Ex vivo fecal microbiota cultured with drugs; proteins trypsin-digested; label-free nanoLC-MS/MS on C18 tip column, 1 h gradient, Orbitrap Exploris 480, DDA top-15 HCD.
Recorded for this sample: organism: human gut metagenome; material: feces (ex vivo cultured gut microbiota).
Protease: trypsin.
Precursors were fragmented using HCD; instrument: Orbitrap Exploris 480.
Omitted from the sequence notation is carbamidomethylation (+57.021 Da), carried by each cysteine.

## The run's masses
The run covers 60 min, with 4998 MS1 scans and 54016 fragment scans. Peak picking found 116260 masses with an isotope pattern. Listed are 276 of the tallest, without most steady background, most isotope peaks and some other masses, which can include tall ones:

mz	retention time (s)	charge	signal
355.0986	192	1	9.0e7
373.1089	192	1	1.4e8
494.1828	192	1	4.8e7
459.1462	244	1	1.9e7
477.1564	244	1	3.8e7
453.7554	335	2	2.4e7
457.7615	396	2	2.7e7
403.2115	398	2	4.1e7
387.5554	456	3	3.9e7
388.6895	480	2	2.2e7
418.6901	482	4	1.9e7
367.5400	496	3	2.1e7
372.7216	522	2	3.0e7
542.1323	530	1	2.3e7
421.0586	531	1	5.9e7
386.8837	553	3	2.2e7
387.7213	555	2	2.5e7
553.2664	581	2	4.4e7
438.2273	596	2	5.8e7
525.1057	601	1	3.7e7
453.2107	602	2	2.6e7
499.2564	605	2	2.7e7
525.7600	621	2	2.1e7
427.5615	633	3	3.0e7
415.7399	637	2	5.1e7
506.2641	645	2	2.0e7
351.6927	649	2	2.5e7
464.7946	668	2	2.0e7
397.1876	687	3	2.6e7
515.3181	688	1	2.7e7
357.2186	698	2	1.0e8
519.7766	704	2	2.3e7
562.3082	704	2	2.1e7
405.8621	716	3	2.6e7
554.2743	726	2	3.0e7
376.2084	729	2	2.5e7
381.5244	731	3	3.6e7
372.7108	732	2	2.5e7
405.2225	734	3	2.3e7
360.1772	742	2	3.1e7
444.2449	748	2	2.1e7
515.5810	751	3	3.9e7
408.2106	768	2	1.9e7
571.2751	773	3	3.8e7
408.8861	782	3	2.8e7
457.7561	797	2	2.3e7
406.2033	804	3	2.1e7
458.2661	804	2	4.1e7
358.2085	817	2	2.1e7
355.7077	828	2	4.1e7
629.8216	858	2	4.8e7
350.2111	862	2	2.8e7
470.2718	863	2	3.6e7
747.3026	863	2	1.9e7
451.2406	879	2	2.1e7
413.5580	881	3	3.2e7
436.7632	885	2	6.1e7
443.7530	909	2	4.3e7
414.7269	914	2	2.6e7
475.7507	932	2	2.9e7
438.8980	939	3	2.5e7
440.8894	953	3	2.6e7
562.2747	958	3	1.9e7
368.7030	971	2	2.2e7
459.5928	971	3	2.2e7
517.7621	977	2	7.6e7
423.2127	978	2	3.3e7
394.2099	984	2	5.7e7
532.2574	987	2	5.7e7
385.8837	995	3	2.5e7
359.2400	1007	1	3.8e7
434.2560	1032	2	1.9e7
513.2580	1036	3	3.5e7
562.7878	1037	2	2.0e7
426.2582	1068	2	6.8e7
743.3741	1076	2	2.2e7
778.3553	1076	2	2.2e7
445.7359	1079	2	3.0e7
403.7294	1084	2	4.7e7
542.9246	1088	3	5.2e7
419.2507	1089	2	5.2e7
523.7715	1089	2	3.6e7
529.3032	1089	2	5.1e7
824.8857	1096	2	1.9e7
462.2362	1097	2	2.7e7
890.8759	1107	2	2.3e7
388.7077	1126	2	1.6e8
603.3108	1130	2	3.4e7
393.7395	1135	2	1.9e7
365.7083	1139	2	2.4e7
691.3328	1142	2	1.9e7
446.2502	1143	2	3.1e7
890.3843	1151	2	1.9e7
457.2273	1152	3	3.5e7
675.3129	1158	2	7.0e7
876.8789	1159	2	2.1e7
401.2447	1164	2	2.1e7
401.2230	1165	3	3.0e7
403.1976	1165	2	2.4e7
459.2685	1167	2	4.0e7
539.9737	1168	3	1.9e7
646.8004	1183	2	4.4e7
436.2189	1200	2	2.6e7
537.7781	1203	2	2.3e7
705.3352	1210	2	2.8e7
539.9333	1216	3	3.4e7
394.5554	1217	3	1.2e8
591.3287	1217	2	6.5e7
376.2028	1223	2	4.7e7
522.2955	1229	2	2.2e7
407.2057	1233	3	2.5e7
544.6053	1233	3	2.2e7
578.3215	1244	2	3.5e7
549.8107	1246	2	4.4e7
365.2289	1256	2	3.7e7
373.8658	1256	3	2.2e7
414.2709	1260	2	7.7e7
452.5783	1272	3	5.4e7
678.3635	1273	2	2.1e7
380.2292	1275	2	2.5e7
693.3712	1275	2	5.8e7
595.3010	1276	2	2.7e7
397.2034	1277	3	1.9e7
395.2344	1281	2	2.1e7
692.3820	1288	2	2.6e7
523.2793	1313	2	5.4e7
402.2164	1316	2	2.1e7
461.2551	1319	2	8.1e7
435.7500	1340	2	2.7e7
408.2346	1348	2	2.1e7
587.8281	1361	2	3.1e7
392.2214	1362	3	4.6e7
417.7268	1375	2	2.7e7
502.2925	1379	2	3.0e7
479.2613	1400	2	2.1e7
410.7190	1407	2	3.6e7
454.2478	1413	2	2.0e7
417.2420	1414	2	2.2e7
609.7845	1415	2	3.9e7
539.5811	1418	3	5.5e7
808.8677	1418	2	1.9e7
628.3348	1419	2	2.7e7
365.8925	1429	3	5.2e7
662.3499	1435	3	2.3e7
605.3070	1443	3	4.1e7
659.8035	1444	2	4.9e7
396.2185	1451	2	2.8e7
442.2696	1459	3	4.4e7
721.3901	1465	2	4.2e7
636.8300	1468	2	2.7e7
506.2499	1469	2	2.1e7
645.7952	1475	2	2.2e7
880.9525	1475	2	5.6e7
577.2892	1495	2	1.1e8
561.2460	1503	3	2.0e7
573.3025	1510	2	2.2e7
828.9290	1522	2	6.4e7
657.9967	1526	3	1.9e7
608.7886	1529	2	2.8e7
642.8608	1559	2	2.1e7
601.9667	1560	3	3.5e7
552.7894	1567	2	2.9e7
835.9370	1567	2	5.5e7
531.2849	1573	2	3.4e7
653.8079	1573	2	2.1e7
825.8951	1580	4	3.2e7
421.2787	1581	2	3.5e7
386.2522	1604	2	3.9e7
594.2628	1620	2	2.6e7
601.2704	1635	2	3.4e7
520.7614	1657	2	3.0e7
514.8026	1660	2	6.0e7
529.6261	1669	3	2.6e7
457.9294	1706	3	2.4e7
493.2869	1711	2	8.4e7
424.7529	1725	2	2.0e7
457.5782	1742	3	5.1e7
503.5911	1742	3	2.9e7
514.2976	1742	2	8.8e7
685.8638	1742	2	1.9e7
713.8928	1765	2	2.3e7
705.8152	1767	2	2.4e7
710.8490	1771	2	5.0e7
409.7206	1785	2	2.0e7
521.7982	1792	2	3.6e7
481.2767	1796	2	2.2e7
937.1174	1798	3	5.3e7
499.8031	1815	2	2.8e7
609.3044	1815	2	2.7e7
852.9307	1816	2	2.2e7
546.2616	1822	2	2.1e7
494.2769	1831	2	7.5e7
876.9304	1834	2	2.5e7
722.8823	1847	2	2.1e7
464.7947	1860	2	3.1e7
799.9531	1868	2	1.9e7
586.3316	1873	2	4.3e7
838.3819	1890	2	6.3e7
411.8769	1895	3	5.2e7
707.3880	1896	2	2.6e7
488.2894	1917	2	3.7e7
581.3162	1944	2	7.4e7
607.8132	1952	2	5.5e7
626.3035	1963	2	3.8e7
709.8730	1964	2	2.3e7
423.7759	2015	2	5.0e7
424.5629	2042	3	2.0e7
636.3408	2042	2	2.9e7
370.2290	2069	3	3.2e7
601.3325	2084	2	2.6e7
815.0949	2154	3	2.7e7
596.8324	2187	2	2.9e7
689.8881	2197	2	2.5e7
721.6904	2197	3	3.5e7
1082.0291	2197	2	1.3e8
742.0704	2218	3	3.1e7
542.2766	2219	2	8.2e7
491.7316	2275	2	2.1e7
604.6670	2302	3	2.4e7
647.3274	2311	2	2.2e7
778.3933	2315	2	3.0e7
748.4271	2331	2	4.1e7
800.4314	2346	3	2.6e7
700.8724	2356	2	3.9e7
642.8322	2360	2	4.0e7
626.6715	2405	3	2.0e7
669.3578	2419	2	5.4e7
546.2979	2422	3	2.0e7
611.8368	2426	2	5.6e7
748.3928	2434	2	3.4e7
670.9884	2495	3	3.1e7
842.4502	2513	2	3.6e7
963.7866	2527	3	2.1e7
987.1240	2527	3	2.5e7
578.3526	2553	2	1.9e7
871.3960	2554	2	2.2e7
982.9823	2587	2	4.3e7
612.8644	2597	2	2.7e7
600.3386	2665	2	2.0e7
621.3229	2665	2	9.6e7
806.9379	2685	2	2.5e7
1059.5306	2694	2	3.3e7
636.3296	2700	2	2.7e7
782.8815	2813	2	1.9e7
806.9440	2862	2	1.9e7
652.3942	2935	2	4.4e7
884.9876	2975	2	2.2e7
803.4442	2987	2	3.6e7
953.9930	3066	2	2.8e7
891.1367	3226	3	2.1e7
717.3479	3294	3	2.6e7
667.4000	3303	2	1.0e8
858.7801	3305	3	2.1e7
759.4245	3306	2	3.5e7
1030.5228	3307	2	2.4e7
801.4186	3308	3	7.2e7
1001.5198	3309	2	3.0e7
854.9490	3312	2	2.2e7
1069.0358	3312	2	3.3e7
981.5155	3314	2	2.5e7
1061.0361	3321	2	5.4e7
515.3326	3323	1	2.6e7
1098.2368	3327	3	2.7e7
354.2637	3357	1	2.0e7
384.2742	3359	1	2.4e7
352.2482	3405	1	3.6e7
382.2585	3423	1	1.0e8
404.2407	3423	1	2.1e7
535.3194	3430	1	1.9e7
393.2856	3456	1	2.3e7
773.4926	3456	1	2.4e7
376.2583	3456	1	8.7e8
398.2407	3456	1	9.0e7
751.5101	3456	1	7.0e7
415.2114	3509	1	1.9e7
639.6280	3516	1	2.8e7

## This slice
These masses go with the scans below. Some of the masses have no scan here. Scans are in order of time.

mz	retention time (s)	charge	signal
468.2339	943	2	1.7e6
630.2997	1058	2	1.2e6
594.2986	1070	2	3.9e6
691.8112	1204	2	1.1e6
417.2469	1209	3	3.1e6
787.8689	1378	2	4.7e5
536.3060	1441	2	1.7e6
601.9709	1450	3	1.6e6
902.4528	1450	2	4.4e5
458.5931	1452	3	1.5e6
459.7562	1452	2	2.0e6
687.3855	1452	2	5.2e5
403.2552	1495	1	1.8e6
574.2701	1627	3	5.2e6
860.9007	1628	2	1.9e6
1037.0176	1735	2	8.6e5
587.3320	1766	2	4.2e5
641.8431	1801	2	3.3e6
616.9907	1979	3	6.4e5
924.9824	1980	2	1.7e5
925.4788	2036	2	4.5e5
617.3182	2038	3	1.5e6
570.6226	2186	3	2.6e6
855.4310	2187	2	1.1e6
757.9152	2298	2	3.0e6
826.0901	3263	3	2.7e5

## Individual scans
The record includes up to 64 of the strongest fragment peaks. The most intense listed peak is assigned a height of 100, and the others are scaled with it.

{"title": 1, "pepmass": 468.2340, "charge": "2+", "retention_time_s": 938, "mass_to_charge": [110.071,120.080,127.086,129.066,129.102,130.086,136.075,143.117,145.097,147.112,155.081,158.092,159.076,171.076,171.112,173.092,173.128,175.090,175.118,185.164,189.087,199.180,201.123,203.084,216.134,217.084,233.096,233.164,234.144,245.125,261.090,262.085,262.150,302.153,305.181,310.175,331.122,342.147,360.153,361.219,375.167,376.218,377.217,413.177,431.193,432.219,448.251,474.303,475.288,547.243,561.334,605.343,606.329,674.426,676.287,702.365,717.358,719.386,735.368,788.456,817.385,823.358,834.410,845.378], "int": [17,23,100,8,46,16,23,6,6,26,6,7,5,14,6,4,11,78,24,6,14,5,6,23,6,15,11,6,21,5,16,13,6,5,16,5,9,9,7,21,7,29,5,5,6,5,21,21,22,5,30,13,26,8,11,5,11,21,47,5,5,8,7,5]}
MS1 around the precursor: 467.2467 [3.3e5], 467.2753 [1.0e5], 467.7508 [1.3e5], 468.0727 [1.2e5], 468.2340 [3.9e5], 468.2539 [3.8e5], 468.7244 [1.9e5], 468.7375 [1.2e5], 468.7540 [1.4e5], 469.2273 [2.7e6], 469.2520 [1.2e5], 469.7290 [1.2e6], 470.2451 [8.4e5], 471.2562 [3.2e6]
Matched peaks: [(175.118, "y1 +R"), (262.150, "y2 +S"), (361.219, "y3 +V"), (474.303, "y4 +I"), (605.343, "y5 +M"), (719.386, "y6 +N"), (834.410, "y7 +D"), (217.084, "b2 +TD"), (331.122, "b3 +N"), (158.092, "y1-NH3"), (245.125, "y2-NH3"), (702.365, "y6-NH3"), (817.385, "y7-NH3"), (189.087, "a2")]
Best match: TDNMIVSR
How sure: high, 99%
Likely co-fragmented peptide: AMEMVAASK, 2+, precursor 469.23. Ions: y1 147.112, b2 203.084, y2 234.144, y3 305.181, y4 376.218, y5 475.288, y6 606.329, y7 735.368

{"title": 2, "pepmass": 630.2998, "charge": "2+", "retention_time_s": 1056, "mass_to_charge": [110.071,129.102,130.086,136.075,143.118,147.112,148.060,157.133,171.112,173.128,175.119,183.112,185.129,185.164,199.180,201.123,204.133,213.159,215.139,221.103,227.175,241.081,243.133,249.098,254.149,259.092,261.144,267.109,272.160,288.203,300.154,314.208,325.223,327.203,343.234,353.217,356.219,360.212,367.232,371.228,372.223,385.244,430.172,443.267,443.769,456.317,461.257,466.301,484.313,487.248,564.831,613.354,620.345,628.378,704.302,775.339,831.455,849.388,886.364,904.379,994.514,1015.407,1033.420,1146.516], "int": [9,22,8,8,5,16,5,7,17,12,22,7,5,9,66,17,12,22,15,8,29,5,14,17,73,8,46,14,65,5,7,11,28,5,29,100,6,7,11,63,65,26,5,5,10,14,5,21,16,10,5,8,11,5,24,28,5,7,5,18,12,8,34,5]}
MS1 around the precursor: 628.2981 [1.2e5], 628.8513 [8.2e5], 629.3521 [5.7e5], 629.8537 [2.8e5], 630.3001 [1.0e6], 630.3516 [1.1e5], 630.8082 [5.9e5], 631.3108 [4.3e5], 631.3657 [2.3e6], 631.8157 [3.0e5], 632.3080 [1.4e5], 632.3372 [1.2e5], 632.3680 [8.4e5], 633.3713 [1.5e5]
Matched peaks: [(147.112, "y1 +K"), (204.133, "y2 +G"), (372.223, "y4 +PA"), (487.248, "y5 +D"), (704.302, "y7 +GC"), (775.339, "y8 +A"), (904.379, "y9 +E"), (1033.420, "y10 +E"), (1146.516, "y11 +L"), (227.175, "b2 +LL"), (356.219, "b3 +E"), (129.102, "y1-H2O"), (130.086, "y1-NH3"), (886.364, "y9-H2O"), (1015.407, "y10-H2O"), (199.180, "a2")]
Best match: LLEEAGCDPAGK
How sure: high, 99%

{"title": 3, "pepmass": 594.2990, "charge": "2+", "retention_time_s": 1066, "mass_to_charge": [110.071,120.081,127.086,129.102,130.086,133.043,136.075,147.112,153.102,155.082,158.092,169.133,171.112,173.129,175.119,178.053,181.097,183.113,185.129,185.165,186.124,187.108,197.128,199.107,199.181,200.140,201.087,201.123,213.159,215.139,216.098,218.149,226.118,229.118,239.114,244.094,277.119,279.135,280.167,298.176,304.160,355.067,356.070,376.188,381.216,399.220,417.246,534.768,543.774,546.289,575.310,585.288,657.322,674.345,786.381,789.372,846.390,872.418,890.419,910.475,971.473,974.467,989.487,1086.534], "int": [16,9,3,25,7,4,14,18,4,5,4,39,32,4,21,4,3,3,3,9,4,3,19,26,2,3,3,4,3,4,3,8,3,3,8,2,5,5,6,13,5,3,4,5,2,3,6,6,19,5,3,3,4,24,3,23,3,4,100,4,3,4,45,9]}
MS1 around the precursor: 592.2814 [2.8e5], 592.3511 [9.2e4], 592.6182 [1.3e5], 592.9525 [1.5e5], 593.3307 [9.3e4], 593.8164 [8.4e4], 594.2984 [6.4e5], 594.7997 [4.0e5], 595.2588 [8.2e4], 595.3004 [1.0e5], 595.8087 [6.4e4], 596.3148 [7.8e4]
Matched peaks: [(175.119, "y1 +R"), (304.160, "y2 +E"), (417.246, "y3 +L"), (546.289, "y4 +E"), (674.345, "y5 +Q"), (789.372, "y6 +D"), (890.419, "y7 +T"), (989.487, "y8 +V"), (1086.534, "y9 +P"), (543.774, "y9++"), (199.107, "b2 +TP"), (298.176, "b3 +V"), (399.220, "b4 +T"), (158.092, "y1-NH3"), (657.322, "y5-NH3"), (971.473, "y8-H2O"), (534.768, "y9-H2O++"), (181.097, "b2-H2O"), (280.167, "b3-H2O"), (381.216, "b4-H2O"), (171.112, "a2"), (585.288, "prec-H2O++"), (169.133, "int PV-CO"), (173.129, "int VT-CO"), (183.113, "int VT-H2O"), (197.128, "int PV"), (201.123, "int VT"), (216.098, "int DQ-CO"), (244.094, "int DQ")]
Best match: TPVTDQELER
How sure: high, 99%

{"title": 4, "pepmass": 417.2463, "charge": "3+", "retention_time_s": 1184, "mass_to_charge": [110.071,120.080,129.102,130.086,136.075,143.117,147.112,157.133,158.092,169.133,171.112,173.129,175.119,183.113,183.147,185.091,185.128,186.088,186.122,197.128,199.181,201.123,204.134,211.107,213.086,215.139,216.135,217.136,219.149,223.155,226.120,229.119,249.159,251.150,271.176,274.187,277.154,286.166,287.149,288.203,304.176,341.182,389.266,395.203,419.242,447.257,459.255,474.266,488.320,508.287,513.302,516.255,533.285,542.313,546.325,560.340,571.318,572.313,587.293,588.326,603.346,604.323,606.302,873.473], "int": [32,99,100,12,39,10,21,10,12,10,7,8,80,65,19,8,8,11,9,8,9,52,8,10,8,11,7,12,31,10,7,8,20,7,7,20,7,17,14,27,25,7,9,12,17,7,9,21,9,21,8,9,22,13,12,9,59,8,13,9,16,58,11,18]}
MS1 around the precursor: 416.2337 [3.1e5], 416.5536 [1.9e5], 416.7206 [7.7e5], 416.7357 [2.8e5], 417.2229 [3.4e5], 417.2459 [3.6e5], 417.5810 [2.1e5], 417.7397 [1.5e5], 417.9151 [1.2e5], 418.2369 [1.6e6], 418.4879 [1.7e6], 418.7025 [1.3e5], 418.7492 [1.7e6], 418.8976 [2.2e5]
Matched peaks: [(147.112, "y1 +K"), (447.257, "y4 +DGK"), (546.325, "y5 +V"), (251.150, "b2 +HI"), (395.203, "b4 +SG"), (508.287, "b5 +L"), (129.102, "y1-H2O"), (130.086, "y1-NH3"), (223.155, "a2"), (110.071, "immonium H")]
Best match: HISGLPVVDGKK
How sure: fairly high, 90%

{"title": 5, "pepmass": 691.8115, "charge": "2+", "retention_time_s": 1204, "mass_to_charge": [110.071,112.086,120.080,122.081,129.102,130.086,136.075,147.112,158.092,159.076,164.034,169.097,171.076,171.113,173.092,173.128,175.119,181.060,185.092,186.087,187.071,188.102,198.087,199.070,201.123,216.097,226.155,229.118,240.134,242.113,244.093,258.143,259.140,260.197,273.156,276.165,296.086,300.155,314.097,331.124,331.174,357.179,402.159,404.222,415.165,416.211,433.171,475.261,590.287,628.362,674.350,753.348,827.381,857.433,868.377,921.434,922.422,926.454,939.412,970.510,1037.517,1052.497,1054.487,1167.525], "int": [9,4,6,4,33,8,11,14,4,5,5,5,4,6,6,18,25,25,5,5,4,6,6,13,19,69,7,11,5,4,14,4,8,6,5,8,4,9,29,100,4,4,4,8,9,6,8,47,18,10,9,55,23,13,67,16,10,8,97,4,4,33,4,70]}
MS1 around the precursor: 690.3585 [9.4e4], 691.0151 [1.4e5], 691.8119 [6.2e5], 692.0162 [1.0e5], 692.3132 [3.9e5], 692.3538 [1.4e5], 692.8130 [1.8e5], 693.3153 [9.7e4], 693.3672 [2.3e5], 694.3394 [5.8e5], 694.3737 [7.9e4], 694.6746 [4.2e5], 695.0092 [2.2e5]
Matched peaks: [(175.119, "y1 +R"), (276.165, "y2 +T"), (404.222, "y3 +Q"), (475.261, "y4 +A"), (590.287, "y5 +D"), (753.348, "y6 +Y"), (868.377, "y7 +D"), (939.412, "y8 +A"), (1052.497, "y9 +L"), (1167.525, "y10 +D"), (216.097, "b2 +SQ"), (331.124, "b3 +D"), (158.092, "y1-NH3"), (259.140, "y2-NH3"), (198.087, "b2-H2O"), (199.070, "b2-NH3"), (314.097, "b3-NH3"), (188.102, "a2"), (159.076, "int AD-CO"), (187.071, "int AD"), (201.123, "int DL-CO"), (229.118, "int DL"), (244.093, "int QD"), (300.155, "int DLA"), (112.086, "immonium R-NH3"), (136.075, "immonium Y")]
Best match: SQDLADYDAQTR
How sure: high, 99%

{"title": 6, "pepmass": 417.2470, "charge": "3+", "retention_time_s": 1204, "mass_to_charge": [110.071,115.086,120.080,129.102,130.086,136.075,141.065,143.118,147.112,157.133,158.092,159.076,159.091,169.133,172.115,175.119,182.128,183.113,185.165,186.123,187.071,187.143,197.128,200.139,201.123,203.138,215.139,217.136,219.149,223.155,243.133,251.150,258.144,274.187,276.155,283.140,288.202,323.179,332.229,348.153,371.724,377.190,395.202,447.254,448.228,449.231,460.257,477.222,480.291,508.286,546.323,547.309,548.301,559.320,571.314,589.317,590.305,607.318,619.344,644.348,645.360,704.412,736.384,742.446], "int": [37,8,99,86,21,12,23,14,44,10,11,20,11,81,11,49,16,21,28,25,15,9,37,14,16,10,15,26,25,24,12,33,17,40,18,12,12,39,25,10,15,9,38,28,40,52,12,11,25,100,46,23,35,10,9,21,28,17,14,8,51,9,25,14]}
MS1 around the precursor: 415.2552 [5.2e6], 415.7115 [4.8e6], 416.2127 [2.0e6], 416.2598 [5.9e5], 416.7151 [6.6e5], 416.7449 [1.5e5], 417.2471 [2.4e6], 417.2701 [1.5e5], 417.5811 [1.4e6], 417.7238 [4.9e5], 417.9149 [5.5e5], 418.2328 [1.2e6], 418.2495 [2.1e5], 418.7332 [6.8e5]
The same precursor as scan 4 and at about the same time. Recurring here: scan 4's b2, b4, b5, y1, y4 and y5.
Matched peaks: [(147.112, "y1 +K"), (332.229, "y3 +GK"), (447.254, "y4 +D"), (546.323, "y5 +V"), (742.446, "y7 +PV"), (371.724, "y7++"), (251.150, "b2 +HI"), (395.202, "b4 +SG"), (508.286, "b5 +L"), (704.412, "b7 +PV"), (129.102, "y1-H2O"), (130.086, "y1-NH3"), (377.190, "b4-H2O"), (223.155, "a2"), (480.291, "a5"), (258.144, "int ISG"), (110.071, "immonium H")]
Best match: HISGLPVVDGKK
How sure: high, 99%

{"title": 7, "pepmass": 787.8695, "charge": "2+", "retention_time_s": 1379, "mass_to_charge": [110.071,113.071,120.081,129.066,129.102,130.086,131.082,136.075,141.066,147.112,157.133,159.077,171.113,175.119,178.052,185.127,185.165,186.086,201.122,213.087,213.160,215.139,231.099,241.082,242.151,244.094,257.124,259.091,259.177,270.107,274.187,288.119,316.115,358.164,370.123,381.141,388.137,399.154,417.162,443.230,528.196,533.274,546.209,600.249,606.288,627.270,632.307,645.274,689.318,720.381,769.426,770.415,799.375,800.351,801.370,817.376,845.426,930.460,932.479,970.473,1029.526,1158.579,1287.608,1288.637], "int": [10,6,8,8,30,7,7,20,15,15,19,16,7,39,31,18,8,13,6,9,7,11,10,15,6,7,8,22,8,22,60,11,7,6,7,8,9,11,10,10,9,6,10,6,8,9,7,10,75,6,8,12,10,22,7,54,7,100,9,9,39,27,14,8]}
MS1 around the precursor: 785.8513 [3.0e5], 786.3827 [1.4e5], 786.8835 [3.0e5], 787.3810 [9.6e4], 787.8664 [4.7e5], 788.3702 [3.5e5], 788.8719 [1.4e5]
Matched peaks: [(175.119, "y1 +R"), (274.187, "y2 +V"), (632.307, "y5 +NED"), (689.318, "y6 +G"), (817.376, "y7 +Q"), (930.460, "y8 +L"), (1029.526, "y9 +V"), (1158.579, "y10 +E"), (1287.608, "y11 +E"), (159.077, "b2 +GT"), (288.119, "b3 +E"), (417.162, "b4 +E"), (546.209, "b5 +E"), (645.274, "b6 +V"), (799.375, "y7-H2O"), (800.351, "y7-NH3"), (141.066, "b2-H2O"), (270.107, "b3-H2O"), (399.154, "b4-H2O"), (528.196, "b5-H2O"), (627.270, "b6-H2O"), (131.082, "a2"), (185.165, "int VL-CO"), (186.086, "int QG"), (213.087, "int TE-H2O"), (213.160, "int VL"), (231.099, "int TE"), (241.082, "int EE-H2O"), (242.151, "int LQ"), (244.094, "int NE"), (259.091, "int EE"), (370.123, "int EEE-H2O"), (388.137, "int EEE")]
Best match: GTEEEVLQGNEDVR
How sure: high, 99%

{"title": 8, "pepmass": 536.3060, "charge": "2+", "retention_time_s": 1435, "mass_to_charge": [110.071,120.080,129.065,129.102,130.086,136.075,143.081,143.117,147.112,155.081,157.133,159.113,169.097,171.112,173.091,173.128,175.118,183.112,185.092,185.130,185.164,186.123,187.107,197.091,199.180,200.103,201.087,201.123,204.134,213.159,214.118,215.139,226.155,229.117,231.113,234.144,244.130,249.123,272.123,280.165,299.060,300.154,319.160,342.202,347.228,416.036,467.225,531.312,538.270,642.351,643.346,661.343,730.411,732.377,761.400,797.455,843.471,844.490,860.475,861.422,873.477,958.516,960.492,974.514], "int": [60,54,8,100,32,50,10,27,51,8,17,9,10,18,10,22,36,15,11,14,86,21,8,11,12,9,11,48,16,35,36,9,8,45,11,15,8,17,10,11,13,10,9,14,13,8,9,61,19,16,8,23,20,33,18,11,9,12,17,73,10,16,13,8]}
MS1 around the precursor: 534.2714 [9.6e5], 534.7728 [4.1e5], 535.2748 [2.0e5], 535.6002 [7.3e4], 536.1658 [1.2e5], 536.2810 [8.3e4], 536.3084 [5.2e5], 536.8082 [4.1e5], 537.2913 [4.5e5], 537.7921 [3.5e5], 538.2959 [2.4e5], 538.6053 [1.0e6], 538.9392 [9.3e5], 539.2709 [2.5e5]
Matched peaks: [(147.112, "y1 +K"), (234.144, "y2 +S"), (347.228, "y3 +I"), (531.312, "y5 +PS"), (730.411, "y7 +AQ"), (958.516, "y9 +DI"), (229.117, "b2 +ID"), (342.202, "b3 +I"), (129.102, "y1-H2O"), (130.086, "y1-NH3"), (201.123, "a2"), (300.154, "int DIA")]
Best match: IDIAQPSISK
How sure: high, 99%

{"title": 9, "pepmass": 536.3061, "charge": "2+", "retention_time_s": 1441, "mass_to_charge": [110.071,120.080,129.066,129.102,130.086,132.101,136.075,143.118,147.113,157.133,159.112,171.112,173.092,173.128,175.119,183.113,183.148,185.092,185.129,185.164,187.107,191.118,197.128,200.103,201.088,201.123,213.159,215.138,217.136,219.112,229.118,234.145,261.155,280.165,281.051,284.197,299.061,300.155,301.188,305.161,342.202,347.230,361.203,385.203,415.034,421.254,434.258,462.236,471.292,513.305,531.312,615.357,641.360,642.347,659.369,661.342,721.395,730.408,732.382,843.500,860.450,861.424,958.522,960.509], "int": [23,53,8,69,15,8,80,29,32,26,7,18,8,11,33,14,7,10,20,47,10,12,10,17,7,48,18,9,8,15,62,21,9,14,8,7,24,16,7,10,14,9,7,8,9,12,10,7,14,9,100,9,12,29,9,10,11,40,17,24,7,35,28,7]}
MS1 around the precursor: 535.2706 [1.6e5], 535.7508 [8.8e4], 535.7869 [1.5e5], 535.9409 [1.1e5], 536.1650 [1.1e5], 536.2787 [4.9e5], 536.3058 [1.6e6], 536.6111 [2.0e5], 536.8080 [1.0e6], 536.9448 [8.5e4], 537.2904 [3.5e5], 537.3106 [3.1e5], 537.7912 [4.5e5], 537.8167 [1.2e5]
The same precursor as scan 8 and at about the same time. Shared peaks include that scan's b2, b3, y1, y2, y3, y5, y7 and y9.
Matched peaks: [(147.113, "y1 +K"), (234.145, "y2 +S"), (347.230, "y3 +I"), (434.258, "y4 +S"), (531.312, "y5 +P"), (659.369, "y6 +Q"), (730.408, "y7 +A"), (958.522, "y9 +DI"), (229.118, "b2 +ID"), (342.202, "b3 +I"), (129.102, "y1-H2O"), (130.086, "y1-NH3"), (513.305, "y5-H2O"), (641.360, "y6-H2O"), (642.347, "y6-NH3"), (201.123, "a2"), (300.155, "int DIA")]
Best match: IDIAQPSISK
How sure: high, 99%

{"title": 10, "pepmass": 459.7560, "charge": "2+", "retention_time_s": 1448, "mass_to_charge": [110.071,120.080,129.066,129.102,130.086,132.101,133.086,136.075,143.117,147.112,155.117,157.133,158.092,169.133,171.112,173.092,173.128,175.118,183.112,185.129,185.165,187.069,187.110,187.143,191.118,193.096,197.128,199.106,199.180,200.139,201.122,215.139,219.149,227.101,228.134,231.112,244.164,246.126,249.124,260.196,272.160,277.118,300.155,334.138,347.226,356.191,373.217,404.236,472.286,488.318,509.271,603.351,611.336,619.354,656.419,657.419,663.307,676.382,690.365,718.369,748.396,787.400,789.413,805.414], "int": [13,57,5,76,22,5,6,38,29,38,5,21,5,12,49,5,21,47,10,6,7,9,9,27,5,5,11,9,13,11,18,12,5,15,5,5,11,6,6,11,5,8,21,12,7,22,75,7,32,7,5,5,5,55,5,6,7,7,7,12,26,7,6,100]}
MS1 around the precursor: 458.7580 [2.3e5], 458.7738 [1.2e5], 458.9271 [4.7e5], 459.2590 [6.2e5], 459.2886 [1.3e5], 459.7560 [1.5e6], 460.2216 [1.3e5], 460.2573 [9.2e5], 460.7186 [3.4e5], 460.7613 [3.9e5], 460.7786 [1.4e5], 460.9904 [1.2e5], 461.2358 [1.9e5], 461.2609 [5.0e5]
Matched peaks: [(175.118, "y1 +R"), (373.217, "y3 +PT"), (472.286, "y4 +V"), (619.354, "y5 +F"), (748.396, "y6 +E"), (805.414, "y7 +G"), (171.112, "b2 +LG"), (300.155, "b3 +E"), (158.092, "y1-NH3"), (356.191, "y3-NH3"), (228.134, "y4-NH3++"), (787.400, "y7-H2O"), (143.117, "a2"), (272.160, "a3"), (169.133, "int VP-CO"), (187.069, "int GE"), (197.128, "int VP"), (199.106, "int PT"), (249.124, "int EF-CO"), (277.118, "int EF"), (334.138, "int GEF"), (120.080, "immonium F")]
Best match: LGEFVPTR
How sure: high, 99%

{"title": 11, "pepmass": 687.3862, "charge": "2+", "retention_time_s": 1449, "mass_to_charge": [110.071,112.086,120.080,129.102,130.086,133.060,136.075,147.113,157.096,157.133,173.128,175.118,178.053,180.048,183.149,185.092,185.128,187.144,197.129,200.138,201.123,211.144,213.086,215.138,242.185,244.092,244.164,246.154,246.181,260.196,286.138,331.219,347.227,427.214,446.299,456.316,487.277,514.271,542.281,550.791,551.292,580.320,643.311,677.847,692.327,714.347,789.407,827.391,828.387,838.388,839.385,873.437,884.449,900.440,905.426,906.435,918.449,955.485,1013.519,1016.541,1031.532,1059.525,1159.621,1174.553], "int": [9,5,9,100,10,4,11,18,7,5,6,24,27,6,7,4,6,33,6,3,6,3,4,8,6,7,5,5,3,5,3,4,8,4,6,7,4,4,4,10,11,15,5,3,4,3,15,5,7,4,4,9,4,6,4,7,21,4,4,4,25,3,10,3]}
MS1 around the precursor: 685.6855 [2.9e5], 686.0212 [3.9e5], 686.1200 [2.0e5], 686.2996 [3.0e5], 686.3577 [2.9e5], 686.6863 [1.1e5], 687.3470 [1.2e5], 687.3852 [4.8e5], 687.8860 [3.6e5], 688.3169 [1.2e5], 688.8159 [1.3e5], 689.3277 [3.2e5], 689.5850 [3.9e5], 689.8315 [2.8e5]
Matched peaks: [(147.113, "y1 +K"), (260.196, "y2 +L"), (347.227, "y3 +S"), (446.299, "y4 +V"), (789.407, "y8"), (918.449, "y9 +E"), (1031.532, "y10 +L"), (1159.621, "y11 +K"), (580.320, "y11++"), (215.138, "b2 +TI"), (456.316, "b4 +KL"), (514.271, "b10++"), (129.102, "y1-H2O"), (130.086, "y1-NH3"), (242.185, "y2-H2O"), (900.440, "y9-H2O"), (1013.519, "y10-H2O"), (197.129, "b2-H2O"), (187.144, "a2"), (244.092, "int EGG")]
Best match: TIKLEGGNDVSLK
How sure: high, 99%

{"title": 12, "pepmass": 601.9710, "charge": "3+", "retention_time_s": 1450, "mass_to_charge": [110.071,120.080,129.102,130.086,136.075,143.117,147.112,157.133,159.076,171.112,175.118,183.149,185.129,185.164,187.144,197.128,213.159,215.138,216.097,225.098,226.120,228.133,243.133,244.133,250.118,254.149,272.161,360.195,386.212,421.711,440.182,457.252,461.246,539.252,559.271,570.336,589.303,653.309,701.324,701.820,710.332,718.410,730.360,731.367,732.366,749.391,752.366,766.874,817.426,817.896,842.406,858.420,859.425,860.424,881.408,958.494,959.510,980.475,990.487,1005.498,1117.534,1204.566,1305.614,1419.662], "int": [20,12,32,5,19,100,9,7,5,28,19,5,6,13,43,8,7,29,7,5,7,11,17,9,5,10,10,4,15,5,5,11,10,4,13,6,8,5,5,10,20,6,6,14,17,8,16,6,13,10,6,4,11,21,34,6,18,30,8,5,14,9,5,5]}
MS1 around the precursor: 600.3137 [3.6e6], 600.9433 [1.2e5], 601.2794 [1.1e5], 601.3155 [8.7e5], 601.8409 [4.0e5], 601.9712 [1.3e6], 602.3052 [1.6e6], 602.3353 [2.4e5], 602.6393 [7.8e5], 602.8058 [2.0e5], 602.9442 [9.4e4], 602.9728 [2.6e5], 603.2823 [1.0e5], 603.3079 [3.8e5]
Matched peaks: [(175.118, "y1 +R"), (360.195, "y3 +AN"), (461.246, "y4 +T"), (589.303, "y5 +Q"), (752.366, "y6 +Y"), (881.408, "y7 +E"), (980.475, "y8 +V"), (1117.534, "y9 +H"), (559.271, "y9++"), (1204.566, "y10 +S"), (1305.614, "y11 +T"), (653.309, "y11++"), (1419.662, "y12 +N"), (710.332, "y12++"), (766.874, "y13++ +I"), (171.112, "b2 +GI"), (272.161, "b3 +T"), (701.324, "y12-H2O++"), (701.820, "y12-NH3++"), (254.149, "b3-H2O"), (143.117, "a2"), (187.144, "int IT-CO"), (197.128, "int IT-H2O"), (215.138, "int IT"), (216.097, "int NT"), (225.098, "int SH"), (228.133, "int IN"), (110.071, "immonium H"), (136.075, "immonium Y")]
Best match: GITINTSHVEYQTANR
How sure: high, 99%

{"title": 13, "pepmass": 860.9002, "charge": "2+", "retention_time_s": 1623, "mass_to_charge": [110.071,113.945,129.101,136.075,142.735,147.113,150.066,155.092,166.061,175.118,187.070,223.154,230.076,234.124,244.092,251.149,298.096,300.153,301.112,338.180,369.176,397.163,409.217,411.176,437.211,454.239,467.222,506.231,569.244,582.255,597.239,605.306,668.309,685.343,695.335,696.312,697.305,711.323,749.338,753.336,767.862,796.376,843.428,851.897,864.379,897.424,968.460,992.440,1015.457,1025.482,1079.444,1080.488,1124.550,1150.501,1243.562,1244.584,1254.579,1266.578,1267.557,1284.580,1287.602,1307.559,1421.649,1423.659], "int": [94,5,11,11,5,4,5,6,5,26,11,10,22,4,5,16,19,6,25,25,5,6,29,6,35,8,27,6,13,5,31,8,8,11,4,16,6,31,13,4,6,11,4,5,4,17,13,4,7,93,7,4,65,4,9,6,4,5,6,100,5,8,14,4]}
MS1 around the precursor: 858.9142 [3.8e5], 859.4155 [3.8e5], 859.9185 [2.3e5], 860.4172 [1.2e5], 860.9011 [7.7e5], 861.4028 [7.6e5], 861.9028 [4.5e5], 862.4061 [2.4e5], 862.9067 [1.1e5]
Matched peaks: [(175.118, "y1 +R"), (338.180, "y2 +Y"), (467.222, "y3 +E"), (695.335, "y5 +LD"), (796.376, "y6 +T"), (897.424, "y7 +T"), (968.460, "y8 +A"), (1025.482, "y9 +G"), (1124.550, "y10 +V"), (1284.580, "y11 +C"), (1421.649, "y12 +H"), (711.323, "y12++"), (767.862, "y13++ +L"), (187.070, "b2 +GE"), (300.153, "b3 +L"), (437.211, "b4 +H"), (597.239, "b5 +C"), (696.312, "b6 +V"), (753.336, "b7 +G"), (1254.579, "b12"), (1266.578, "y11-H2O"), (1267.557, "y11-NH3"), (409.217, "a4"), (569.244, "a5"), (668.309, "a6"), (851.897, "prec-H2O++"), (223.154, "int LH-CO"), (251.149, "int LH"), (298.096, "int HC"), (397.163, "int HCV"), (411.176, "int LHC"), (110.071, "immonium H"), (136.075, "immonium Y")]
Best match: GELHCVGATTLDEYR
How sure: high, 99%

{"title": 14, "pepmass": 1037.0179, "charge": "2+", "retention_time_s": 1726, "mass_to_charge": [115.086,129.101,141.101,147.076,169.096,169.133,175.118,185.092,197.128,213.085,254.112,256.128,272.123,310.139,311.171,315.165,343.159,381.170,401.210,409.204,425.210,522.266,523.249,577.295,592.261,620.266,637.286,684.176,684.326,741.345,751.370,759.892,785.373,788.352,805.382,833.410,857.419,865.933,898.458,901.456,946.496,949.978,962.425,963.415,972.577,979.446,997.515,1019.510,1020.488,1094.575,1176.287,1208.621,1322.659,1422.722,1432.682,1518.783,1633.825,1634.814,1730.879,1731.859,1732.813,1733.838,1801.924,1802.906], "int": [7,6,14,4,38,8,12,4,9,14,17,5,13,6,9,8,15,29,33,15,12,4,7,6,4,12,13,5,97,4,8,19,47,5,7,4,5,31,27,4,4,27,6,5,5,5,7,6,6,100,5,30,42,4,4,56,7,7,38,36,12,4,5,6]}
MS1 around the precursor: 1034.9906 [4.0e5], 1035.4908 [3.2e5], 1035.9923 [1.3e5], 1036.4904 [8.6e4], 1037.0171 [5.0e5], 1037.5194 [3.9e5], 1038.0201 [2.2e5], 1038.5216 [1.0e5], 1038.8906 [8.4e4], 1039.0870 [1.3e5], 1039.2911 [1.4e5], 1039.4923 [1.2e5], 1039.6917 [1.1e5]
Matched peaks: [(175.118, "y1 +R"), (401.210, "y3 +PE"), (684.326, "y6 +PGE"), (785.373, "y7 +T"), (898.458, "y8 +L"), (997.515, "y9 +V"), (1094.575, "y10 +P"), (1208.621, "y11 +N"), (1322.659, "y12 +N"), (1518.783, "y14 +PV"), (759.892, "y14++"), (1633.825, "y15 +D"), (1730.879, "y16 +P"), (865.933, "y16++"), (1801.924, "y17 +A"), (901.456, "y17++"), (949.978, "y18++ +P"), (272.123, "b3 +SSP"), (343.159, "b4 +A"), (751.370, "b8"), (979.446, "b10 +NN"), (857.419, "y16-NH3++"), (254.112, "b3-H2O"), (962.425, "b10-NH3"), (147.076, "a2"), (315.165, "a4"), (141.101, "int PA-CO"), (169.096, "int PA"), (169.133, "int PV-CO"), (185.092, "int SP"), (197.128, "int PV"), (213.085, "int PD"), (256.128, "int SPA"), (310.139, "int PDP"), (311.171, "int PVN"), (409.204, "int PDPV"), (425.210, "int PVNN"), (522.266, "int PVNNP"), (523.249, "int PDPVN"), (577.295, "int PAPDPV"), (637.286, "int PDPVNN")]
Best match: SSPAPDPVNNPVLTPGEPER
How sure: high, 99%

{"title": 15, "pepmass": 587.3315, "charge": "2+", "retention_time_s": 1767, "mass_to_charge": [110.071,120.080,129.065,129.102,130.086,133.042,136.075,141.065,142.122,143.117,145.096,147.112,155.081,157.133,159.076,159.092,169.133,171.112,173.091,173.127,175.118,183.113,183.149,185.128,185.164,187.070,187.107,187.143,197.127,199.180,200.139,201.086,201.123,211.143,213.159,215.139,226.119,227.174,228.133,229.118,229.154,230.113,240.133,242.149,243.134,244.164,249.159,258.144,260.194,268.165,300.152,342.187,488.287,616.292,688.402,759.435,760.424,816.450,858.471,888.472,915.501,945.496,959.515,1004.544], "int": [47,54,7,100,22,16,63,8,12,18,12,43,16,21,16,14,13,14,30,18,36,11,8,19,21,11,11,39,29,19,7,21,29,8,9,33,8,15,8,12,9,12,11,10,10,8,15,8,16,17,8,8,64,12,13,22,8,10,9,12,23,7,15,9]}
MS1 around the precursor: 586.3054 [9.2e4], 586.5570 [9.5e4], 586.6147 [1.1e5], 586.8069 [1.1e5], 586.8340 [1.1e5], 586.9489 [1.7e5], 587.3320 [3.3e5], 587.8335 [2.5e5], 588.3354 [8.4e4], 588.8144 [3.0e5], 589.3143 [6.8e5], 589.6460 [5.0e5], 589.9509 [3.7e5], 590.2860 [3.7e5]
Matched peaks: [(147.112, "y1 +K"), (260.194, "y2 +I"), (488.287, "y4 +PM"), (688.402, "y6 +TV"), (759.435, "y7 +A"), (888.472, "y8 +E"), (959.515, "y9 +A"), (215.139, "b2 +LT"), (129.102, "y1-H2O"), (130.086, "y1-NH3"), (197.127, "b2-H2O"), (268.165, "b3-H2O"), (187.143, "a2")]
Best match: LTAEATVPMIK
How sure: high, 99%

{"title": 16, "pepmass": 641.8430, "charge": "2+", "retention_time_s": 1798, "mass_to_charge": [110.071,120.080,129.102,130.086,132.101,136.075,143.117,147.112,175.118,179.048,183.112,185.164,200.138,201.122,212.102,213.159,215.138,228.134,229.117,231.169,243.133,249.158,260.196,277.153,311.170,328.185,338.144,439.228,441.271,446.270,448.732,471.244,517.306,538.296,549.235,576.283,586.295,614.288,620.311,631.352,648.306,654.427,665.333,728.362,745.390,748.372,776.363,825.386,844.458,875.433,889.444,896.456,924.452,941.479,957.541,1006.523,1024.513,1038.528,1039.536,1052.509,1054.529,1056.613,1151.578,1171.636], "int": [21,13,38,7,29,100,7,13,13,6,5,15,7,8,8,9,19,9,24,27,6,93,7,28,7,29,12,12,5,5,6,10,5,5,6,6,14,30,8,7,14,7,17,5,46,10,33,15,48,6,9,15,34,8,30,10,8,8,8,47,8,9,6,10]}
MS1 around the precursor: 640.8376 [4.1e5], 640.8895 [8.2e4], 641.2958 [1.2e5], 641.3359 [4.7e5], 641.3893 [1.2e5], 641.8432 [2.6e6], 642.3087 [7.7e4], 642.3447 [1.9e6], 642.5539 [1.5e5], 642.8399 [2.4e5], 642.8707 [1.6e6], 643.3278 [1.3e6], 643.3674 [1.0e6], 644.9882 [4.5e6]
Matched peaks: [(132.101, "y1 +I"), (231.169, "y2 +V"), (1006.523, "y9"), (277.153, "b2 +YI"), (614.288, "b5 +AEH"), (825.386, "b7 +PN"), (924.452, "b8 +V"), (1052.509, "b9 +Q"), (1151.578, "b10 +V"), (213.159, "y2-H2O"), (441.271, "y4-NH3"), (249.158, "a2"), (586.295, "a5"), (896.456, "a8"), (1024.513, "a9"), (200.138, "int VQ-CO"), (212.102, "int PN"), (228.134, "int VQ"), (311.170, "int PNV"), (338.144, "int AEH"), (439.228, "int PNVQ"), (538.296, "int PNVQV"), (110.071, "immonium H"), (136.075, "immonium Y")]
Best match: YIAEHPNVQVI
How sure: high, 99%

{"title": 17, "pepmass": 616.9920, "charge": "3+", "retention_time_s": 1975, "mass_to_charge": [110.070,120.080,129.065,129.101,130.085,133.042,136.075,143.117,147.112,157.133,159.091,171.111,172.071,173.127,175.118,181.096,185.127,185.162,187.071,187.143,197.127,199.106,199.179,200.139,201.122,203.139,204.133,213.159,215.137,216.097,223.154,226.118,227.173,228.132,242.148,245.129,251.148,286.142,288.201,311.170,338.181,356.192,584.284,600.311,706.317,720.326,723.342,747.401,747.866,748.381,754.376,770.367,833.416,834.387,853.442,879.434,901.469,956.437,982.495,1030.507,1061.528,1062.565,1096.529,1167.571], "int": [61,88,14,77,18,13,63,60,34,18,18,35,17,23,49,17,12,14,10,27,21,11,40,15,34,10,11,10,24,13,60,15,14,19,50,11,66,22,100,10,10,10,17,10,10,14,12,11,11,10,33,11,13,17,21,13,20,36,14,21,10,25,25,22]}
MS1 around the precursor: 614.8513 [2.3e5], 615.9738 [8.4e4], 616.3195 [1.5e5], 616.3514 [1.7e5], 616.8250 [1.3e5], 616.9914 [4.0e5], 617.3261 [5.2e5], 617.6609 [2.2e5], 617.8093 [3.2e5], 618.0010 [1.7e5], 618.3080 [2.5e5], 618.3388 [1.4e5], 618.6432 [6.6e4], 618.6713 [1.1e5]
Matched peaks: [(175.118, "y1 +R"), (288.201, "y2 +L"), (754.376, "y6"), (853.442, "y7 +V"), (982.495, "y8 +E"), (1096.529, "y9 +N"), (747.866, "y13++"), (129.065, "b2 +GA"), (242.148, "b3 +I"), (110.070, "immonium H")]
Best match: GAIINGNLNEVHDVDLR
How sure: high, 99%

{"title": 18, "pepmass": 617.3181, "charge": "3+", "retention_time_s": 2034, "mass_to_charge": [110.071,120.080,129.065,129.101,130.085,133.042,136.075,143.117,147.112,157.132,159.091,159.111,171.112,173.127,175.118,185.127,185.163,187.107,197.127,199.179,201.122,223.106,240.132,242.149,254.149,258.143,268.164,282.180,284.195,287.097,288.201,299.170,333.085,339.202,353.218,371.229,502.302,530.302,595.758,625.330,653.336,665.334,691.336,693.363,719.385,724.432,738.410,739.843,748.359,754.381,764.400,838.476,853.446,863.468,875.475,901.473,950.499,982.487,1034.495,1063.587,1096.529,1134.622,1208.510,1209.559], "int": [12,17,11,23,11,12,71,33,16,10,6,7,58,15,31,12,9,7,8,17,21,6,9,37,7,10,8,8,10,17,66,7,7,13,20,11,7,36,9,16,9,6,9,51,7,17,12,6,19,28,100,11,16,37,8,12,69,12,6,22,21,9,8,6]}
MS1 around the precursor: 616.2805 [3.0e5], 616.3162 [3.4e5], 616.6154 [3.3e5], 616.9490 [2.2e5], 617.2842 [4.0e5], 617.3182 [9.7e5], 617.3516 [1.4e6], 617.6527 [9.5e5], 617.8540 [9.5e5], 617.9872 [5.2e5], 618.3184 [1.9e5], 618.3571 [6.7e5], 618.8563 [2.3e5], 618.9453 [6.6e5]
Against scan 17, the neutral mass is about 0.98 Da heavier. Shared peaks include scan 17's b2, b3, y1, y2, y6, y7, y8 and y9. Shifted by that mass, divided by the ion's charge: scan 17's y13++ to 748.359.
Matched peaks: [(175.118, "y1 +R"), (288.201, "y2 +L"), (754.381, "y6"), (853.446, "y7 +V"), (982.487, "y8 +E"), (1096.529, "y9 +N"), (691.336, "y12++ +GN(+0.98)L"), (748.359, "y13++ +N"), (129.065, "b2 +GA"), (242.149, "b3 +I"), (739.843, "y13-NH3++"), (287.097, "int NGN(+0.98)"), (110.071, "immonium H")]
Best match: GAIINGN(+0.98)LNEVHDVDLR
How sure: medium, 70%
Runners-up: GAIIN(+0.98)GNLNEVHDVDLR - very low, 20%

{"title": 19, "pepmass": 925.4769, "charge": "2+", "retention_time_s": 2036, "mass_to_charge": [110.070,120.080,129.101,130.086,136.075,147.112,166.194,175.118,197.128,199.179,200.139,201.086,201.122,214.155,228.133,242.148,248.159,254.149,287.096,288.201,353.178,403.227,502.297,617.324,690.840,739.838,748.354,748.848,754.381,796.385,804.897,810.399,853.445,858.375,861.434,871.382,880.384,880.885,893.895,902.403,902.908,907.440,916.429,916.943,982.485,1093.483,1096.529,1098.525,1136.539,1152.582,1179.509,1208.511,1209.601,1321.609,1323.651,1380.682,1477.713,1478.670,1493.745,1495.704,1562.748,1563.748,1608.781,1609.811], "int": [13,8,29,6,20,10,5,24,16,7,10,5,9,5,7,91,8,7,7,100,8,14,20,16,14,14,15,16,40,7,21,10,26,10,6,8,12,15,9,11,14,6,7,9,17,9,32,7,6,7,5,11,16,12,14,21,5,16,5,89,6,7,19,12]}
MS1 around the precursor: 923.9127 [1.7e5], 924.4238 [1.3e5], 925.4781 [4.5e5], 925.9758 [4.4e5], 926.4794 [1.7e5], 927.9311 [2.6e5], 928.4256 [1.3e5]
Against scan 17, the neutral mass is about 0.99 Da heavier. The peaks in common include that scan's b3, y1, y2, y6, y7, y8 and y9. Shifted by that mass, divided by the ion's charge: that scan's y13++ to 748.354.
Matched peaks: [(175.118, "y1 +R"), (288.201, "y2 +L"), (403.227, "y3 +D"), (502.297, "y4 +V"), (617.324, "y5 +D"), (754.381, "y6 +H"), (853.445, "y7 +V"), (982.485, "y8 +E"), (1096.529, "y9 +N"), (1209.601, "y10 +L"), (1323.651, "y11 +N"), (1380.682, "y12 +G"), (690.840, "y12++"), (1495.704, "y13 +N(+0.98)"), (748.354, "y13++"), (1608.781, "y14 +I"), (804.897, "y14++"), (861.434, "y15++ +I"), (242.148, "b3 +GAI"), (1562.748, "b15"), (1477.713, "y13-H2O"), (1478.670, "y13-NH3"), (739.838, "y13-NH3++"), (796.385, "y14-NH3++"), (214.155, "a3"), (916.943, "prec-NH3++"), (200.139, "int NL-CO"), (228.133, "int NL"), (287.096, "int N(+0.98)GN"), (110.070, "immonium H"), (1563.748, "b15 isotope")]
Best match: GAIIN(+0.98)GNLNEVHDVDLR
How sure: high, 99%

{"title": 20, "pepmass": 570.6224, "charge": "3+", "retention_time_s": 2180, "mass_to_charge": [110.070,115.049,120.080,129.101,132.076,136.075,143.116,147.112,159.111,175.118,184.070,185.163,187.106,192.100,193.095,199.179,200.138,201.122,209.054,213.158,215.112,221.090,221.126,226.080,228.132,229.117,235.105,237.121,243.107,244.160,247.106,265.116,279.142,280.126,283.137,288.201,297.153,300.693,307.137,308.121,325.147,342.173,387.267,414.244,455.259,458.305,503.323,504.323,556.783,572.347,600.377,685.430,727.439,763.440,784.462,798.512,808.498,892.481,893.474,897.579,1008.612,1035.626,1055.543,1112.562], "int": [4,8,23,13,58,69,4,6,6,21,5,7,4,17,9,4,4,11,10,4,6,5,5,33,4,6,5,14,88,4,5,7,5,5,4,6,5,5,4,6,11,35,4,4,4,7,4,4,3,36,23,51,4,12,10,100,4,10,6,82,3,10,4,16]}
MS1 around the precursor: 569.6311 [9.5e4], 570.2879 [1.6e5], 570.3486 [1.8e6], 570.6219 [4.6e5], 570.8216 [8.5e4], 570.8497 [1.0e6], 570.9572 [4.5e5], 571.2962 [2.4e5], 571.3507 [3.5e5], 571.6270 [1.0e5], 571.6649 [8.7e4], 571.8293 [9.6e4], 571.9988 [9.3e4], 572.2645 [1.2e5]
Matched peaks: [(175.118, "y1 +R"), (503.323, "y4 +LSK"), (600.377, "y5 +P"), (300.693, "y5++"), (763.440, "y6 +Y"), (892.481, "y7 +E"), (1055.543, "y8 +Y"), (1112.562, "y9 +G"), (556.783, "y9++"), (265.116, "b2 +YT"), (247.106, "b2-H2O"), (237.121, "a2"), (120.080, "immonium F"), (136.075, "immonium Y")]
Best match: YTFSVGYEYPLSKR
How sure: high, 99%
Likely co-fragmented peptide: NQVLINAVLR, 2+, precursor 570.35. Ions: b2 243.107, y2 288.201, b3 342.173, y3 387.267, b4 455.259, y4 458.305, y5 572.347, y6 685.430, y7 798.512, y8 897.579

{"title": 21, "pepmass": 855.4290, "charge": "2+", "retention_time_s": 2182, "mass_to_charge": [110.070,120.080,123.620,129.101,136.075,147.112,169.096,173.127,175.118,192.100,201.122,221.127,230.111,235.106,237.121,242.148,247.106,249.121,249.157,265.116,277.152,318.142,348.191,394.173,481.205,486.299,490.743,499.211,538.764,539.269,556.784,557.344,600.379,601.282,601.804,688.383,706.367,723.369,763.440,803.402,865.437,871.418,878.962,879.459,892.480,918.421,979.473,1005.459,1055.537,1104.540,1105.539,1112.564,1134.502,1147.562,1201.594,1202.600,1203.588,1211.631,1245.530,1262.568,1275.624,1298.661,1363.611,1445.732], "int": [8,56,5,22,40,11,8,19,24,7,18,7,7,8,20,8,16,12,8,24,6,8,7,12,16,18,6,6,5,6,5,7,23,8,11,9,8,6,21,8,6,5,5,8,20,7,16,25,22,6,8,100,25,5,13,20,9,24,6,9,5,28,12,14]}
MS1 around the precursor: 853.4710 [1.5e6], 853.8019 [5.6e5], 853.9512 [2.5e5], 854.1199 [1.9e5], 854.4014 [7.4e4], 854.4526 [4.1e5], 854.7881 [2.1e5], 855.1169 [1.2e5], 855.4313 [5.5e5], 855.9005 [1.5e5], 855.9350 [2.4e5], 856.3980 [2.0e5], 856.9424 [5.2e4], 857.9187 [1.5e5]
The same neutral mass as scan 20, at another charge and at about the same time. Recurring here: scan 20's b2, y1, y5, y6, y7, y8, y9 and y9++.
Matched peaks: [(175.118, "y1 +R"), (600.379, "y5"), (763.440, "y6 +Y"), (892.480, "y7 +E"), (1055.537, "y8 +Y"), (1112.564, "y9 +G"), (556.784, "y9++"), (1211.631, "y10 +V"), (1298.661, "y11 +S"), (1445.732, "y12 +F"), (723.369, "y12++"), (265.116, "b2 +YT"), (499.211, "b4 +FS"), (486.299, "y4-NH3"), (247.106, "b2-H2O"), (394.173, "b3-H2O"), (481.205, "b4-H2O"), (237.121, "a2"), (173.127, "int LS-CO"), (201.122, "int LS"), (221.127, "int TF-CO"), (235.106, "int FS"), (249.121, "int TF"), (120.080, "immonium F"), (136.075, "immonium Y")]
Best match: YTFSVGYEYPLSKR
How sure: high, 99%

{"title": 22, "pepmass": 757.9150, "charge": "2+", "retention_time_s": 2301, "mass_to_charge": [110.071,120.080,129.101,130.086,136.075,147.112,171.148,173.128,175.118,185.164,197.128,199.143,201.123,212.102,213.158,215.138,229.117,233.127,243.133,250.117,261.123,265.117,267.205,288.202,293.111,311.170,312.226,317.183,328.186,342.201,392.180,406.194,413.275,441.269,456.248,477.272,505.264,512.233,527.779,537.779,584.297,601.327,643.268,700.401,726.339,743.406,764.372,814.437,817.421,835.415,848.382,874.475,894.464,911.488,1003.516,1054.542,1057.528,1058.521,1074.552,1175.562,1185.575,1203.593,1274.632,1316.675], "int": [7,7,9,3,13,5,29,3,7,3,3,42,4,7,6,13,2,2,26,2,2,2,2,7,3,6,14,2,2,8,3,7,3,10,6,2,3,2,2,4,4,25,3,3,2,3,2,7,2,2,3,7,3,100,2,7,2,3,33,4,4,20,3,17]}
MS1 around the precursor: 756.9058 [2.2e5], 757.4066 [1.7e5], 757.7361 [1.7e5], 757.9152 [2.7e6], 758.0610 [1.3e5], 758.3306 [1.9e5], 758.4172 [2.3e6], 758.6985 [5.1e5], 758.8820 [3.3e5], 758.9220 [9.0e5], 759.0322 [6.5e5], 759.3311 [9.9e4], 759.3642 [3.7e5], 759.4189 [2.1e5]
Matched peaks: [(175.118, "y1 +R"), (288.202, "y2 +L"), (601.327, "y5 +PSE"), (700.401, "y6 +V"), (814.437, "y7 +N"), (911.488, "y8 +P"), (456.248, "y8++"), (1074.552, "y9 +Y"), (537.779, "y9++"), (1203.593, "y10 +E"), (1316.675, "y11 +L"), (199.143, "b2 +VV"), (312.226, "b3 +L"), (441.269, "b4 +E"), (584.297, "y5-NH3"), (894.464, "y8-NH3"), (1057.528, "y9-NH3"), (1185.575, "y10-H2O"), (171.148, "a2"), (413.275, "a4"), (185.164, "int VL-CO"), (197.128, "int VP"), (212.102, "int PN"), (213.158, "int VL"), (215.138, "int LE-CO"), (233.127, "int YP-CO"), (243.133, "int LE"), (261.123, "int YP"), (265.117, "int EY-CO"), (293.111, "int EY"), (311.170, "int PNV"), (342.201, "int VLE"), (406.194, "int LEY"), (505.264, "int VLEY"), (136.075, "immonium Y")]
Best match: VVLEYPNVPSELR
How sure: high, 99%

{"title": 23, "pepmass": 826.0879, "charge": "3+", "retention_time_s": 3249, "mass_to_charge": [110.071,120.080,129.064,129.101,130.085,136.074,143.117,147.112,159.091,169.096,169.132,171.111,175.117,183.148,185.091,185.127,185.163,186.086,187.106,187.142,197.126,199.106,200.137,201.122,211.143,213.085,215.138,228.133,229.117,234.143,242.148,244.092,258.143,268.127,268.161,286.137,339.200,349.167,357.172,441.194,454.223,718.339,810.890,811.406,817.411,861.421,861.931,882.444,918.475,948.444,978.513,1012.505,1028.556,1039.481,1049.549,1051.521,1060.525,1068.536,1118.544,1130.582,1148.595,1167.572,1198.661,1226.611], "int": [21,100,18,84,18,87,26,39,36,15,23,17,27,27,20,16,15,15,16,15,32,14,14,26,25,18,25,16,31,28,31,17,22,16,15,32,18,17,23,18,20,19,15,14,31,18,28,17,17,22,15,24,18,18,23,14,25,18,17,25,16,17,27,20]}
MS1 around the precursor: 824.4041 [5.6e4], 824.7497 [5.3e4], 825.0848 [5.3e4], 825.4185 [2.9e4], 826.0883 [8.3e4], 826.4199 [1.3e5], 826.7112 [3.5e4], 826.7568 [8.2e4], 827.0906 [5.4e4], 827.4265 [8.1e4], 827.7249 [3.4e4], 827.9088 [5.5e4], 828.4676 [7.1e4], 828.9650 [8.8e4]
Matched peaks: [(147.112, "y1 +K"), (234.143, "y2 +S"), (349.167, "y3 +D"), (1039.481, "y9"), (1167.572, "y10 +K"), (810.890, "y15++"), (861.421, "y16++ +T"), (1060.525, "y20++"), (129.064, "b2 +AG"), (242.148, "b3 +I"), (357.172, "b4 +D"), (454.223, "b5 +P"), (129.101, "y1-H2O"), (130.085, "y1-NH3"), (1051.521, "y20-H2O++"), (286.137, "int GID"), (120.080, "immonium F")]
Best match: AGIDPSTLTGPDAIKEAFETIDSK
How sure: fairly high, 90%

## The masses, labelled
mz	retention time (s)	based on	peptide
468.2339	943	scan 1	TDNMIVSR
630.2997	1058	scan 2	LLEEAGCDPAGK
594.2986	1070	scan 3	TPVTDQELER
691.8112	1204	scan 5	SQDLADYDAQTR
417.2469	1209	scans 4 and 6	HISGLPVVDGKK
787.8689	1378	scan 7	GTEEEVLQGNEDVR
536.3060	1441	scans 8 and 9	IDIAQPSISK
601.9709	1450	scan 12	GITINTSHVEYQTANR
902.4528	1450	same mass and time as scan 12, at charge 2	GITINTSHVEYQTANR
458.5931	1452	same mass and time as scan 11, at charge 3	TIKLEGGNDVSLK
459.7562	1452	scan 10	LGEFVPTR
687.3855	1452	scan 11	TIKLEGGNDVSLK
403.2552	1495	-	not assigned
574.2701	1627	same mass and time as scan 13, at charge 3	GELHCVGATTLDEYR
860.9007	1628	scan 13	GELHCVGATTLDEYR
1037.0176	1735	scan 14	SSPAPDPVNNPVLTPGEPER
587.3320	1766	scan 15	LTAEATVPMIK
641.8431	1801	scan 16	YIAEHPNVQVI
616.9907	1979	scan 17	GAIINGNLNEVHDVDLR
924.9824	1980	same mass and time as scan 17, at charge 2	GAIINGNLNEVHDVDLR
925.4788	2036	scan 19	GAIIN(+0.98)GNLNEVHDVDLR
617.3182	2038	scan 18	GAIINGN(+0.98)LNEVHDVDLR (uncertain)
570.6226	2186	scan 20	YTFSVGYEYPLSKR
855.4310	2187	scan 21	YTFSVGYEYPLSKR
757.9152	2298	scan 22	VVLEYPNVPSELR
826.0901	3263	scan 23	AGIDPSTLTGPDAIKEAFETIDSK